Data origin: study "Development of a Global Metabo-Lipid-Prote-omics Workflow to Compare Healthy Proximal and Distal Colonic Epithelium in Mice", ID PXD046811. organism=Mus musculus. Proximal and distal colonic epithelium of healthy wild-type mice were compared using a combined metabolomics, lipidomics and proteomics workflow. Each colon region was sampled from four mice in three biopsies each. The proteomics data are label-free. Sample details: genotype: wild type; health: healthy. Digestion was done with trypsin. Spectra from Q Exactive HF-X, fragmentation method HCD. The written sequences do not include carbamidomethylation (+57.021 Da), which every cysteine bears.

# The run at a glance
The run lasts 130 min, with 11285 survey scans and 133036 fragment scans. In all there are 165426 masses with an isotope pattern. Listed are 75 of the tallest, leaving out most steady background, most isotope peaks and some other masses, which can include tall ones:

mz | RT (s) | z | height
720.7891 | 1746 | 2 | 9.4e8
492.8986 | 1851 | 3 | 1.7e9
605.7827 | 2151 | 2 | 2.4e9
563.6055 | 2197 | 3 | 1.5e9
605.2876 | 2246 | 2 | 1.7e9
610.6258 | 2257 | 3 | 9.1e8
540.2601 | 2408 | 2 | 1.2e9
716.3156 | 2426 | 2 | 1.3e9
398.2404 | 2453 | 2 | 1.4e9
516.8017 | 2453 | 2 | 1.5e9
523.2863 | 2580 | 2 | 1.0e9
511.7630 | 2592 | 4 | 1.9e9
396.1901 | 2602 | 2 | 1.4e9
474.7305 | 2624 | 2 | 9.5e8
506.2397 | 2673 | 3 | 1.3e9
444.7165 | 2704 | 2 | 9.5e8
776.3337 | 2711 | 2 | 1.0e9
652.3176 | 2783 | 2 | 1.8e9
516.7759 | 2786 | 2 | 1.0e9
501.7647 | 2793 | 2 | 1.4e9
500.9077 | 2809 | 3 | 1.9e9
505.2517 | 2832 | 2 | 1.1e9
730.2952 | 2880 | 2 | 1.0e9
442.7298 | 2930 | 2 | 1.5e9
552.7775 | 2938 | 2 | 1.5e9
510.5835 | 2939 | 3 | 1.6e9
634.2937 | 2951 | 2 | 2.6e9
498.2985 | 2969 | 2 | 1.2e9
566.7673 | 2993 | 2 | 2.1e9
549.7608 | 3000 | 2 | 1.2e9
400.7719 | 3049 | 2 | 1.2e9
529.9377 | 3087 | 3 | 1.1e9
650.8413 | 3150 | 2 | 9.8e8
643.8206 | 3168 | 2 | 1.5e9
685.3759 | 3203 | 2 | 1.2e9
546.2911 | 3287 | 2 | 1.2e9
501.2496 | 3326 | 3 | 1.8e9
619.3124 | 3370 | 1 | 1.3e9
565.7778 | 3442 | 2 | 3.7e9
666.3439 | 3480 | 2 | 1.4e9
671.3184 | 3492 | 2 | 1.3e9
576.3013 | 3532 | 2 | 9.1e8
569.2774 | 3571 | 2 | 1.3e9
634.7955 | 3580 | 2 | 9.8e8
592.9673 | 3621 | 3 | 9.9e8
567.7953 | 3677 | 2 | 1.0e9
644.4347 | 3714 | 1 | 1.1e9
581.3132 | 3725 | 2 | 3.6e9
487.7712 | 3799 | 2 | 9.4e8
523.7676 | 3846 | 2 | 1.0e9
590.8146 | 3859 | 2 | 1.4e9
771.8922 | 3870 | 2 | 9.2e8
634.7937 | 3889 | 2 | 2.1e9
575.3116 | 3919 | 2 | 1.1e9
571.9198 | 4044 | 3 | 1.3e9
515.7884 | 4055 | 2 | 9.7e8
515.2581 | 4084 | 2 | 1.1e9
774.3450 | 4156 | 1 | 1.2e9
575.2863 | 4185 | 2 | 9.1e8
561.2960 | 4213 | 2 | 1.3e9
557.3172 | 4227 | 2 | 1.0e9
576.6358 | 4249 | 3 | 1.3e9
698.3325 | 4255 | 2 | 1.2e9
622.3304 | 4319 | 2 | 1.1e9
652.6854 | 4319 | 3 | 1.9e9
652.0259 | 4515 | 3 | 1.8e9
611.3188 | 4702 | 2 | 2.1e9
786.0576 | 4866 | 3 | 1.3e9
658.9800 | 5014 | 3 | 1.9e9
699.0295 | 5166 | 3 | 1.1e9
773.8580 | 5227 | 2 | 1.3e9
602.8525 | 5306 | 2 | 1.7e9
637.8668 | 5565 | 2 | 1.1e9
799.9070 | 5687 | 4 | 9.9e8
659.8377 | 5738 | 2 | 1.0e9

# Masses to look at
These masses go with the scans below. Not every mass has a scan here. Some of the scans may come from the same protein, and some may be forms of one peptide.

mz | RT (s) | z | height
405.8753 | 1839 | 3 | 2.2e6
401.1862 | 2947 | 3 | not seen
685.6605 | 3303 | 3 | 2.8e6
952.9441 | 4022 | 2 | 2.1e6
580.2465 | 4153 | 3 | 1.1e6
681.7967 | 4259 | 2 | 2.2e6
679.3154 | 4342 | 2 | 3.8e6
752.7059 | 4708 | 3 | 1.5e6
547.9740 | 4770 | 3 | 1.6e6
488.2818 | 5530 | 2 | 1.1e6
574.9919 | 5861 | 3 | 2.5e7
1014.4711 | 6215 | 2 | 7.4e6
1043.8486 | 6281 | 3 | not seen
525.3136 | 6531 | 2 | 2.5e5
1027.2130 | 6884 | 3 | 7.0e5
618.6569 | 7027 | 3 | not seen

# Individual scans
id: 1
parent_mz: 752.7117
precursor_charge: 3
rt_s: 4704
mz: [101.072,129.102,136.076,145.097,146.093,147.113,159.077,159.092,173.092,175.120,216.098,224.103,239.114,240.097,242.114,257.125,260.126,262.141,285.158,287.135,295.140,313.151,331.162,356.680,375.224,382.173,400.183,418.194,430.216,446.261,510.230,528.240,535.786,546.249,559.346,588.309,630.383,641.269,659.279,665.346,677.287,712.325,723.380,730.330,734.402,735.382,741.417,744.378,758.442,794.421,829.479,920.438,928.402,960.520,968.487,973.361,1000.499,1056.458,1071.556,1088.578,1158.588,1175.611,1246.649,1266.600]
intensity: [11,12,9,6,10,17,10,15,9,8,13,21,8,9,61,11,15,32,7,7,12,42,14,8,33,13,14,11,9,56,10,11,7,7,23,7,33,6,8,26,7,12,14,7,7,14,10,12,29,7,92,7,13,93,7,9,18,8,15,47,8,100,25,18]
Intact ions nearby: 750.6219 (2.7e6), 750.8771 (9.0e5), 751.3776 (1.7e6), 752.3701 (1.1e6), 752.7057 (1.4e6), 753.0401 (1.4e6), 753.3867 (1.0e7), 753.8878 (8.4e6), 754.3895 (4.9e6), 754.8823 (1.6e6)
Peak labels: 175.120 y1 | 313.151 y5 2+ | 712.325 y6 | 928.402 y8 | 1056.458 y9 | 1266.600 y11 | 1000.499 y18 2+ | 257.125 b2 | 239.114 b2-H2O | 240.097 b2-NH3 | 356.680 b7-H2O 2+ | 430.216 b8-H2O 2+ | 101.072 a1
Ranking:
  QQPAPAHFLPIQSESSTFDR, 90%
Probable co-eluting peptide: GTTASQMAQALALDK (2+, m/z 753.39): 147.113 y1 | 159.077 b2 | 260.126 b3 | 262.141 y2 | 331.162 b4 | 375.224 y3 | 418.194 b5 | 446.261 y4 | 546.249 b6 | 559.346 y5 | 630.383 y6 | 758.442 y7 | 829.479 y8 | 960.520 y9 | 1088.578 y10 | 1175.611 y11 | 1246.649 y12

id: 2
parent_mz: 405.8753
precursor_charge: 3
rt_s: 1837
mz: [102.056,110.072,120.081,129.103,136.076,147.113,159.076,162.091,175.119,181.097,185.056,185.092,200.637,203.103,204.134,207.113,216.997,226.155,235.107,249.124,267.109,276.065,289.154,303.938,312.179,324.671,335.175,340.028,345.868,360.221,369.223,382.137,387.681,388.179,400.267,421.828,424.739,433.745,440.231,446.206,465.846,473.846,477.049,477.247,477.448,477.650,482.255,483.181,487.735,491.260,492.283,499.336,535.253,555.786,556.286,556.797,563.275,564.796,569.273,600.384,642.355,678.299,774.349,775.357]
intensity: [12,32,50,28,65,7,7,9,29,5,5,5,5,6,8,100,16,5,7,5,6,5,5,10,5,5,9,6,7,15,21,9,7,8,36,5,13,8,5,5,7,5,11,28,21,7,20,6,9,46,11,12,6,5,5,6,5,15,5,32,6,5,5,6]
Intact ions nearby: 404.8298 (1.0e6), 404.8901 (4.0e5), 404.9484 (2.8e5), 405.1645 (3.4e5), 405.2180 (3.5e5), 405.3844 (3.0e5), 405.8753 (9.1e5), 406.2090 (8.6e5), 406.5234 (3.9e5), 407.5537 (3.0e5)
Peak labels: 175.119 y1 | 400.267 y3 | 200.637 y3 2+ | 499.336 y4 | 600.384 y5 | 369.223 y6 2+ | 433.745 y7 2+ | 491.260 y8 2+ | 564.796 y9 2+ | 235.107 b2 | 360.221 y6-H2O 2+ | 424.739 y7-H2O 2+ | 482.255 y8-H2O 2+ | 555.786 y9-H2O 2+ | 556.286 y9-NH3 2+ | 207.113 a2 | 226.155 int(PK) | 267.109 int(EH) | 382.137 int(DEH) | 483.181 int(DEHT) | 102.056 imm. E | 110.072 imm. H | 120.081 imm. F
Ranking:
  SFDEHTVPKR, 99%

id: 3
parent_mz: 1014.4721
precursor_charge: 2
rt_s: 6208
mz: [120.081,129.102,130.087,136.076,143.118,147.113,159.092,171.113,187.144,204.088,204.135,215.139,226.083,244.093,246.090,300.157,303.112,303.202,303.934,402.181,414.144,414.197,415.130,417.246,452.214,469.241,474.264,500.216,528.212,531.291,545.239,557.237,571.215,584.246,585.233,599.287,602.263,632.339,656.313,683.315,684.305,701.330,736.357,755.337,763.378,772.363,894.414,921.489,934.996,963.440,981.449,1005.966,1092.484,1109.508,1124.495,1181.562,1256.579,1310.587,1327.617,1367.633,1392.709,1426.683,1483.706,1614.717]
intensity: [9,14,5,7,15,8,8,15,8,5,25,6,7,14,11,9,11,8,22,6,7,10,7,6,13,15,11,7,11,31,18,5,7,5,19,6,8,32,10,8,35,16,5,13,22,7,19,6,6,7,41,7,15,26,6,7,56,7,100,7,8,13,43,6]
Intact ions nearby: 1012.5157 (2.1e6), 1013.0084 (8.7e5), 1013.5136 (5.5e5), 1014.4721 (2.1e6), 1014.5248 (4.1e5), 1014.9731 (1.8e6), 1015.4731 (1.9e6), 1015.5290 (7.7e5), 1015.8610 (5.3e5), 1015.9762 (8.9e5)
Peak labels: 147.113 y1 | 204.135 y2 | 303.202 y3 | 417.246 y4 | 474.264 y5 | 531.291 y6 | 632.339 y7 | 763.378 y8 | 894.414 y9 | 981.449 y10 | 1109.508 y11 | 1256.579 y12 | 1327.617 y13 | 1426.683 y14 | 1483.706 y15 | 171.113 b2 | 300.157 b3 | 414.197 b4 | 545.239 b5 | 602.263 b6 | 701.330 b7 | 772.363 b8 | 129.102 y1-H2O | 130.087 y1-NH3 | 963.440 y10-H2O | 1092.484 y11-NH3 | 1310.587 y13-NH3 | 528.212 b5-NH3 | 584.246 b6-H2O | 585.233 b6-NH3 | 683.315 b7-H2O | 684.305 b7-NH3 | 755.337 b8-NH3 | 143.118 a2 | 1005.966 precursor-NH3 2+ | 226.083 int(EN-H2O) | 244.093 int(EN) | 246.090 int(NM) | 303.112 int(NMG) | 402.181 int(NMGV) | 120.081 imm. F
Ranking:
  GLENMGVAFQSMMTGGNVGK, 99%

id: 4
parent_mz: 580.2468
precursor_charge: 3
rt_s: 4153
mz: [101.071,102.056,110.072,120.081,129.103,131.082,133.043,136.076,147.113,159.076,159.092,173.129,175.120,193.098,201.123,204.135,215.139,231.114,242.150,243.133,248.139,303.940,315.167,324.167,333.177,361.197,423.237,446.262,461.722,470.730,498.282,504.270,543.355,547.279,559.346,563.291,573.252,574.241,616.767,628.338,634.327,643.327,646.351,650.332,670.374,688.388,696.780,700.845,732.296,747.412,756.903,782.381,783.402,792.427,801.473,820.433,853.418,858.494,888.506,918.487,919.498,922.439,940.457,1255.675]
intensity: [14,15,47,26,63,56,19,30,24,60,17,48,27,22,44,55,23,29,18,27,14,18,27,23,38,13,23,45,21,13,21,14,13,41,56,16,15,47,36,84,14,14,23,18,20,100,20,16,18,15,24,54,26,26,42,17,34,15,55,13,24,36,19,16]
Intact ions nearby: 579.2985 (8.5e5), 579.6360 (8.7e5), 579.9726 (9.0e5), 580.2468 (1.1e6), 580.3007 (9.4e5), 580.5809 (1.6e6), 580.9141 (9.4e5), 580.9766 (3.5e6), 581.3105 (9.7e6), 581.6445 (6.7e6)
Peak labels: 175.120 y1 | 361.197 y2 | 547.279 y3 | 646.351 y4 | 783.402 y5 | 573.252 y8 2+ | 616.767 y9 2+ | 696.780 y10 2+ | 732.296 y11 2+ | 628.338 y4-H2O | 315.167 y4-NH3 2+ | 101.071 a1 | 248.139 a2 | 574.241 precursor-H2O 3+ | 110.072 imm. H | 120.081 imm. F | 133.043 imm. C(cam) | 159.092 imm. W
Ranking:
  QFACSSCDHVWWR, 99%
Probable co-eluting peptide: VSHVSTGGGASLELLEGK (3+, m/z 580.98): 147.113 y1 | 204.135 y2 | 324.167 b3 | 333.177 y3 | 423.237 b4 | 446.262 y4 | 559.346 y5 | 688.388 y6 | 782.381 b9 | 801.473 y7 | 853.418 b10 | 888.506 y8

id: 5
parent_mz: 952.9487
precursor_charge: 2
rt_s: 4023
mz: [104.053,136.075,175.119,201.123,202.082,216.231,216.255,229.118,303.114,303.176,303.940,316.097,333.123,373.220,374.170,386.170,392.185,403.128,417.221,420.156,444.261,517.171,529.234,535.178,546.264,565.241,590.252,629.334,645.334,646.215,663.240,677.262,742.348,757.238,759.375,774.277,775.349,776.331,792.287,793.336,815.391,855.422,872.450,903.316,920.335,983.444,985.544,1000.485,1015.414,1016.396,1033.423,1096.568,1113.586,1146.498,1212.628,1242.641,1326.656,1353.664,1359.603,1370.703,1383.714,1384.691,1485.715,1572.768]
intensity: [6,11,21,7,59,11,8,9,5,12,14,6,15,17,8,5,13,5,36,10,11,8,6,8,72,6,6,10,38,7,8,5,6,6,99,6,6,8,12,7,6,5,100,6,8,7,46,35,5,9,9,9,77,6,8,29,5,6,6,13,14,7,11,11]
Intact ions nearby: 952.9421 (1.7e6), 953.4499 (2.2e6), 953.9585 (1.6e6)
Peak labels: 175.119 y1 | 303.176 y2 | 417.221 y3 | 546.264 y4 | 645.334 y5 | 759.375 y6 | 872.450 y7 | 985.544 y8 | 1113.586 y9 | 1242.641 y10 | 1370.703 y11 | 1485.715 y12 | 1572.768 y13 | 202.082 b2 | 333.123 b3 | 420.156 b4 | 535.178 b5 | 663.240 b6 | 792.287 b7 | 920.335 b8 | 1033.423 b9 | 1146.498 b10 | 1359.603 b12 | 529.234 y4-NH3 | 742.348 y6-NH3 | 855.422 y7-NH3 | 1096.568 y9-NH3 | 1353.664 y11-NH3 | 316.097 b3-NH3 | 403.128 b4-NH3 | 517.171 b5-H2O | 646.215 b6-NH3 | 774.277 b7-H2O | 903.316 b8-NH3 | 1015.414 b9-H2O | 1016.396 b9-NH3 | 201.123 int(VE-CO) | 229.118 int(VE) | 386.170 int(QEQ) | 104.053 imm. M
Ranking:
  SNMSDQEQLLNVENQR, 99%

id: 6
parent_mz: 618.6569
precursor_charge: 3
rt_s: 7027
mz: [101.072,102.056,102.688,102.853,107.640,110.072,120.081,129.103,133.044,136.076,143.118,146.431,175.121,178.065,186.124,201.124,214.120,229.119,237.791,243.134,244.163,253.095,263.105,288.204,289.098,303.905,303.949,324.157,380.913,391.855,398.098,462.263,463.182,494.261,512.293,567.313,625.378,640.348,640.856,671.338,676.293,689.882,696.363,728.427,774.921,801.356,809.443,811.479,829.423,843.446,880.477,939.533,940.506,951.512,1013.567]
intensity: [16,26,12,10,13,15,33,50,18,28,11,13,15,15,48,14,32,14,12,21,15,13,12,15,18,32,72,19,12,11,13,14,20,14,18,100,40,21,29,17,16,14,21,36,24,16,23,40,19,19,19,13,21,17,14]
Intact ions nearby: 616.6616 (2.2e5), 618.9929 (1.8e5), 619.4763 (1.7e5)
Peak labels: 175.121 y1 | 288.204 y2 | 512.293 y4 | 625.378 y5 | 811.479 y7 | 289.098 b2 | 801.356 b7 | 774.921 y14-NH3 2+ | 133.044 a1 | 101.072 imm. Q | 102.056 imm. E | 110.072 imm. H
Ranking:
  CQQALAELESVLSHLR, 99%

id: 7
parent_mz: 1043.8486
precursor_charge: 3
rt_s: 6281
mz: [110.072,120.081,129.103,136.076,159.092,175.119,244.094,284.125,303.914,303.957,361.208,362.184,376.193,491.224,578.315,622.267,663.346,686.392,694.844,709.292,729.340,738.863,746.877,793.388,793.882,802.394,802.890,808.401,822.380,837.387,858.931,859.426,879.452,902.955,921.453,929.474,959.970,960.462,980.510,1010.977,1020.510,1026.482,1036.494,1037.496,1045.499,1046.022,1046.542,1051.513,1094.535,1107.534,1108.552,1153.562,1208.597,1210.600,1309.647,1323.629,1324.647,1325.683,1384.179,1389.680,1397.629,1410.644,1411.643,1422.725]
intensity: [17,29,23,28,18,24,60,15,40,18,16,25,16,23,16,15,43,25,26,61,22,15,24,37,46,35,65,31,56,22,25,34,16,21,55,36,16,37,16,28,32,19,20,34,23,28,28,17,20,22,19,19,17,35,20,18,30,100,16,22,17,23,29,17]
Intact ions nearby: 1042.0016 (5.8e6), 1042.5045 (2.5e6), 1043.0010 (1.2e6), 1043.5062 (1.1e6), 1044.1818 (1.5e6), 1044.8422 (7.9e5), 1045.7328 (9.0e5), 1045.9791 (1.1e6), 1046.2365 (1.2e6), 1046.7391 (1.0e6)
Peak labels: 175.119 y1 | 686.392 y6 | 929.474 y8 | 1325.683 y12 | 663.346 y12 2+ | 1324.647 y23 2+ | 1422.725 y25 2+ | 729.340 b13 2+ | 1210.600 y11-H2O | 837.387 b15-H2O 2+ | 284.125 int(PDA) | 120.081 imm. F
Ranking:
  NGNPVAEN[Deamidated]FRVEEFSLPDALNEGQVQVR, 55%
  N[Deamidated]GNPVAENFRVEEFSLPDALNEGQVQVR, 10%
The doubt is over which residue is modified.

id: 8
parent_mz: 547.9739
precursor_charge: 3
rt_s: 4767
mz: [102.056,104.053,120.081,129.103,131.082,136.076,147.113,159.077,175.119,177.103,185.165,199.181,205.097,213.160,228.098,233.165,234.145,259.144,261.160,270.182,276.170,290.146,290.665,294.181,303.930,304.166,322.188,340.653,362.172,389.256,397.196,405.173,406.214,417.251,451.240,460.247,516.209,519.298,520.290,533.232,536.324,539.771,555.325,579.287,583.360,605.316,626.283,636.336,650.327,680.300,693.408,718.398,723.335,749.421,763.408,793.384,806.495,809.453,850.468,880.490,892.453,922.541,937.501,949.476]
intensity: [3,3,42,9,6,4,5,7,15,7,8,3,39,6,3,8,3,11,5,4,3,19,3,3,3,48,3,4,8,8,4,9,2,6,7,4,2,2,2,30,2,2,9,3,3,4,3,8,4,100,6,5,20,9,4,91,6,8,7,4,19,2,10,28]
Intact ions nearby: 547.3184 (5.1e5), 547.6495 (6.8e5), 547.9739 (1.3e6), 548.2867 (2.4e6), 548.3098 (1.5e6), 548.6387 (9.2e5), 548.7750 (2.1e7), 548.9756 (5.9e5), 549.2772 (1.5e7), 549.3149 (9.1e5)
Peak labels: 175.119 y1 | 626.283 y5 | 723.335 y6 | 362.172 y6 2+ | 290.665 b5 2+ | 693.408 b6 | 806.495 b7
Ranking:
  KAPWPLILPGCPHR, 90%
Probable co-eluting peptide: FGVLFQDDR (2+, m/z 548.78): 205.097 b2 | 290.146 y2 | 304.166 b3 | 405.173 y3 | 417.251 b4 | 533.232 y4 | 680.300 y5 | 793.384 y6 | 892.453 y7 | 949.476 y8

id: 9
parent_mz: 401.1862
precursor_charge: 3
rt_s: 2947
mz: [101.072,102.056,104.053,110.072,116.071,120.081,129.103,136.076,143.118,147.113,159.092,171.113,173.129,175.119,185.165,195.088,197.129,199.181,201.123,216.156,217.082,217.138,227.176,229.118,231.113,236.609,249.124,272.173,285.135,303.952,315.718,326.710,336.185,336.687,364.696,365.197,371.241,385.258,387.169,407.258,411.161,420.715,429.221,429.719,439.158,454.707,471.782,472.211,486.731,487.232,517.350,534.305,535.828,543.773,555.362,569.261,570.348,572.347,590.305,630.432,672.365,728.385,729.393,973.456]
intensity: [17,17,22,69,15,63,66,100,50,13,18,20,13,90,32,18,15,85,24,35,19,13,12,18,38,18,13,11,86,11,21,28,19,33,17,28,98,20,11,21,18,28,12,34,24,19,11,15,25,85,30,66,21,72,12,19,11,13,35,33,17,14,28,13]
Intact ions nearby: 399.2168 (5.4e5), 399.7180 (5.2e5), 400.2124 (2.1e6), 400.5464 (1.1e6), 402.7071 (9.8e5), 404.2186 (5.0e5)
Peak labels: 175.119 y1 | 472.211 y3 | 236.609 y3 2+ | 569.261 y4 | 285.135 y4 2+ | 454.707 y7-NH3 2+ | 387.169 b3-H2O | 102.056 a1 | 249.124 a2 | 101.072 imm. Q | 110.072 imm. H | 120.081 imm. F
Ranking:
  EFQLDPHCR, 90%

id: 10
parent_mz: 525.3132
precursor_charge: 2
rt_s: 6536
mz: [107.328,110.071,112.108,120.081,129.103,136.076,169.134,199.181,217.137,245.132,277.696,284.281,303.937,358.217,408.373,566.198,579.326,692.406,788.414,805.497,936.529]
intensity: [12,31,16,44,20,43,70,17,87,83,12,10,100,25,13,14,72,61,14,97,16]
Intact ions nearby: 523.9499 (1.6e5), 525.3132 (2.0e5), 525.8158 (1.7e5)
Peak labels: 579.326 y5 | 692.406 y6 | 805.497 y7 | 936.529 y8 | 245.132 b2 | 358.217 b3 | 217.137 a2 | 120.081 imm. F
Ranking:
  LMLLGSIFR, 99%

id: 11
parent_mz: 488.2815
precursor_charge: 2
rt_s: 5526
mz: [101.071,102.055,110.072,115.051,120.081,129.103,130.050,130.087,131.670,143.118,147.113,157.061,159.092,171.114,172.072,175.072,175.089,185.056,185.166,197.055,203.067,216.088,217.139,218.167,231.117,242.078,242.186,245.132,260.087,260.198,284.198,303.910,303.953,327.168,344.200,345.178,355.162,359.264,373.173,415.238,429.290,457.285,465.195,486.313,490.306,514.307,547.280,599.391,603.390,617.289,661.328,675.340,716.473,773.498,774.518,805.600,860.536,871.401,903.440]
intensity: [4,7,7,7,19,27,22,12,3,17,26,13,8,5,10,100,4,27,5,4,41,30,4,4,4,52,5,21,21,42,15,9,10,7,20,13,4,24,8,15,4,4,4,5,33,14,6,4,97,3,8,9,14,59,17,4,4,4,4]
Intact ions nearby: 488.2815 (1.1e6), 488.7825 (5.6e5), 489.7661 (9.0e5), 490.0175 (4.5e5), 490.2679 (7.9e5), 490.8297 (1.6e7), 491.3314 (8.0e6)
Peak labels: 147.113 y1 | 260.198 y2 | 359.264 y3 | 490.306 y4 | 603.390 y5 | 716.473 y6 | 773.498 y7 | 860.536 y8 | 203.067 b2 | 260.087 b3 | 373.173 b4 | 617.289 b6 | 129.103 y1-H2O | 130.087 y1-NH3 | 242.186 y2-H2O | 185.056 b2-H2O | 242.078 b3-H2O | 355.162 b4-H2O | 175.072 a2 | 345.178 a4 | 143.118 int(GI-CO) | 171.114 int(GI) | 217.139 int(LM-CO) | 231.117 int(MV) | 245.132 int(LM) | 284.198 int(GIL) | 344.200 int(LMV) | 415.238 int(GILM) | 457.285 int(ILMV)
Ranking:
  DSGILMVLK, 99%

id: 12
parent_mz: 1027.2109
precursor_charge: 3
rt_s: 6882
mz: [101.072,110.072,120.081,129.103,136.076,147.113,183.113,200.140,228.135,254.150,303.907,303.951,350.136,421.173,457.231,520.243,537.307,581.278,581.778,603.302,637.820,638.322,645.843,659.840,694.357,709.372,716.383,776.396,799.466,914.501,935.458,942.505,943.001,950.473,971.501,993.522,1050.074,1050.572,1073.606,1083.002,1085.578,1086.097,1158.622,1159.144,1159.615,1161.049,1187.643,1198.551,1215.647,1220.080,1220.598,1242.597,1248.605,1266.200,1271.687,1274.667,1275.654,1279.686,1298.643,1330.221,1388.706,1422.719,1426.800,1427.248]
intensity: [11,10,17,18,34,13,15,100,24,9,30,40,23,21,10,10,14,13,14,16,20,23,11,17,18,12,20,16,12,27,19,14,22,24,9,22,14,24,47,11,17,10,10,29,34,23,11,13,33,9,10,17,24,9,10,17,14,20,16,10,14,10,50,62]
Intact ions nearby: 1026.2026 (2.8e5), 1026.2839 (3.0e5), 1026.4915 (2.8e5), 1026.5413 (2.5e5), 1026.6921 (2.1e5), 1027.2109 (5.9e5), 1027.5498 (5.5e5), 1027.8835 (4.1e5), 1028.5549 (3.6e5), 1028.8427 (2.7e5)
Peak labels: 147.113 y1 | 1073.606 y9 | 537.307 y9 2+ | 1187.643 y10 | 1050.074 y19 2+ | 228.135 b2 | 1274.667 b13 | 129.103 y1-H2O | 200.140 a2 | 101.072 imm. Q | 110.072 imm. H | 120.081 imm. F | 1050.572 y19 2+ isotope
Ranking:
  NIPGNSAVVEHGVTGLLFSNPQEFIQLAK, 60%

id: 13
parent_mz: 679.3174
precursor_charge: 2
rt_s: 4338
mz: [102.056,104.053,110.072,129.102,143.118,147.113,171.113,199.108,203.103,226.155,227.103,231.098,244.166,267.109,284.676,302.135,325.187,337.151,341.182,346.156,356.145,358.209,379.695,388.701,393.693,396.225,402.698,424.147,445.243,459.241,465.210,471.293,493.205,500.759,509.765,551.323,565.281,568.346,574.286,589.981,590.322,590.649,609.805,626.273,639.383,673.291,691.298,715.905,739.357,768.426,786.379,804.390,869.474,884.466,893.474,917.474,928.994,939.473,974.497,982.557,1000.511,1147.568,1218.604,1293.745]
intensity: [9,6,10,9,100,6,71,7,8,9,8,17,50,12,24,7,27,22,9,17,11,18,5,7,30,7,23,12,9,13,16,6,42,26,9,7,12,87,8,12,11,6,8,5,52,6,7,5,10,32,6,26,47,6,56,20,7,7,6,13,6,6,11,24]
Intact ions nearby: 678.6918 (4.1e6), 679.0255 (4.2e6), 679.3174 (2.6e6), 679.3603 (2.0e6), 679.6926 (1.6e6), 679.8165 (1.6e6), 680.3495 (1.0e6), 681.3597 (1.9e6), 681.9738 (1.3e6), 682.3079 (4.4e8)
Peak labels: 626.273 y4 | 739.357 y5 | 939.473 y7 | 102.056 imm. E | 104.053 imm. M
Ranking:
  SAMETVLQYCR, 90%

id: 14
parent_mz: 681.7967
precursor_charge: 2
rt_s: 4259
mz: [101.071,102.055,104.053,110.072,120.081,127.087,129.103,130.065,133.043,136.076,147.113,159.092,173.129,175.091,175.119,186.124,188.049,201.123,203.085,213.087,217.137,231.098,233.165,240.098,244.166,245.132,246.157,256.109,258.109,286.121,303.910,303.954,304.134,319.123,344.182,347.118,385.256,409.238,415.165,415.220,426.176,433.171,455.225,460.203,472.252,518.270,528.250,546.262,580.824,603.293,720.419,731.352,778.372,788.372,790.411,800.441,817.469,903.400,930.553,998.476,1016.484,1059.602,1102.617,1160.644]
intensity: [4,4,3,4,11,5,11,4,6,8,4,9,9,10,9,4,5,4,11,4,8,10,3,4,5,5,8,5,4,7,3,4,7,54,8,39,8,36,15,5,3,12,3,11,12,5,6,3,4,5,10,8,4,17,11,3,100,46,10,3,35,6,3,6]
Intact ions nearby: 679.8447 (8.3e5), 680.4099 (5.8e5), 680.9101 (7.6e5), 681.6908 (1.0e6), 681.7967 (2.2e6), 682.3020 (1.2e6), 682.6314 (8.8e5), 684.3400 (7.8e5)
Peak labels: none made
Ranking: unidentified
Part of the spectrum fits: CWLNGGAMPEAR (2+, m/z 681.31): 175.119 y1 | 246.157 y2 | 347.118 b2 | 460.203 b3 | 472.252 y4 | 603.293 y5 | 731.352 y7 | 788.372 y8

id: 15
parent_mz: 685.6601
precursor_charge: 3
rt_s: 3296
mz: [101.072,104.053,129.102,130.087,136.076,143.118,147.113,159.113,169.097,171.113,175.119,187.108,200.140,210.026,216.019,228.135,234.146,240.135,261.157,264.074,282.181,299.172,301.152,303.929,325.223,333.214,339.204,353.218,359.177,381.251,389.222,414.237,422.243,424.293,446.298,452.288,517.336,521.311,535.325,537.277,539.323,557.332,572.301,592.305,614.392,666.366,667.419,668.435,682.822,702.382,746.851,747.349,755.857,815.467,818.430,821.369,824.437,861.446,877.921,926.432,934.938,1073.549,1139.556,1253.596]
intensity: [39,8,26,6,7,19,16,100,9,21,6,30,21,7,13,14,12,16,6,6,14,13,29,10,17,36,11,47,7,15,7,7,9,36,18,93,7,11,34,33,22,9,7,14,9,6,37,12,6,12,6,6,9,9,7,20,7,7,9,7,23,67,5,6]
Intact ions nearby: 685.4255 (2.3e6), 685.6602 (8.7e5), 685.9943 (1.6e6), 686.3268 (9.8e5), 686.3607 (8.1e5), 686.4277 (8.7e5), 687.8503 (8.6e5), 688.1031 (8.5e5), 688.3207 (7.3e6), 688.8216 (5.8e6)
Peak labels: 147.113 y1 | 535.325 y4 | 666.366 y5 | 824.437 y7 | 1139.556 y10 | 1253.596 y11 | 755.857 y13 2+ | 821.369 y14 2+ | 877.921 y15 2+ | 934.938 y16 2+ | 187.108 b2 | 301.152 b3 | 414.237 b4 | 129.102 y1-H2O | 130.087 y1-NH3 | 682.822 y12-NH3 2+ | 746.851 y13-H2O 2+ | 926.432 y16-NH3 2+ | 169.097 b2-H2O | 159.113 a2 | 359.177 int(NLM) | 389.222 int(PYK) | 101.072 imm. Q | 104.053 imm. M | 136.076 imm. Y | 747.349 y13-H2O 2+ isotope
Ranking:
  SVNLMEQNSNNSAMPYKK, 99%

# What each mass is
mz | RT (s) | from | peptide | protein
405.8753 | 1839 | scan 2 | SFDEHTVPKR | Svil
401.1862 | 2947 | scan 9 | EFQLDPHCR | Ston1
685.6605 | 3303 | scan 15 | SVNLMEQNSNNSAMPYKK | Svil
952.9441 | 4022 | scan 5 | SNMSDQEQLLNVENQR | Svil
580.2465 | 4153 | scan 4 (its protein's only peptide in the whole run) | QFACSSCDHVWWR | Shfl (rests on one peptide)
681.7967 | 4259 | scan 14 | no label | -
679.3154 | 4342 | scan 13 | SAMETVLQYCR | Svil
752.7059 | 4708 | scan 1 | QQPAPAHFLPIQSESSTFDR | Svil
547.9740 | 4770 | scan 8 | KAPWPLILPGCPHR | Acp2
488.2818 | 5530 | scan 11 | DSGILMVLK | Cmc1
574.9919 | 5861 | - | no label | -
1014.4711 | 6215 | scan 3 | GLENMGVAFQSMMTGGNVGK | Ptgr2
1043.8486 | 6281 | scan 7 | NGNPVAEN[Deamidated]FRVEEFSLPDALNEGQVQVR (uncertain) | Ptgr2, if the peptide is right
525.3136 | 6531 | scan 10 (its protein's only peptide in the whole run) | LMLLGSIFR | Dhx57 (rests on one peptide)
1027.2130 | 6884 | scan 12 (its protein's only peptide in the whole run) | NIPGNSAVVEHGVTGLLFSNPQEFIQLAK (uncertain) | Glt1d1, if the peptide is right (rests on one peptide)
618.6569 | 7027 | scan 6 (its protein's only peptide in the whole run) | CQQALAELESVLSHLR | Mad2l1bp (rests on one peptide)

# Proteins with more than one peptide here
- Scans 1, 2, 5, 13 and 15: 5 peptides of Supervillin (Svil, Q8K4L3). These scans cover residues 183-198, 313-332, 666-675, 1381-1398 and 2038-2048 of its 2170 residues.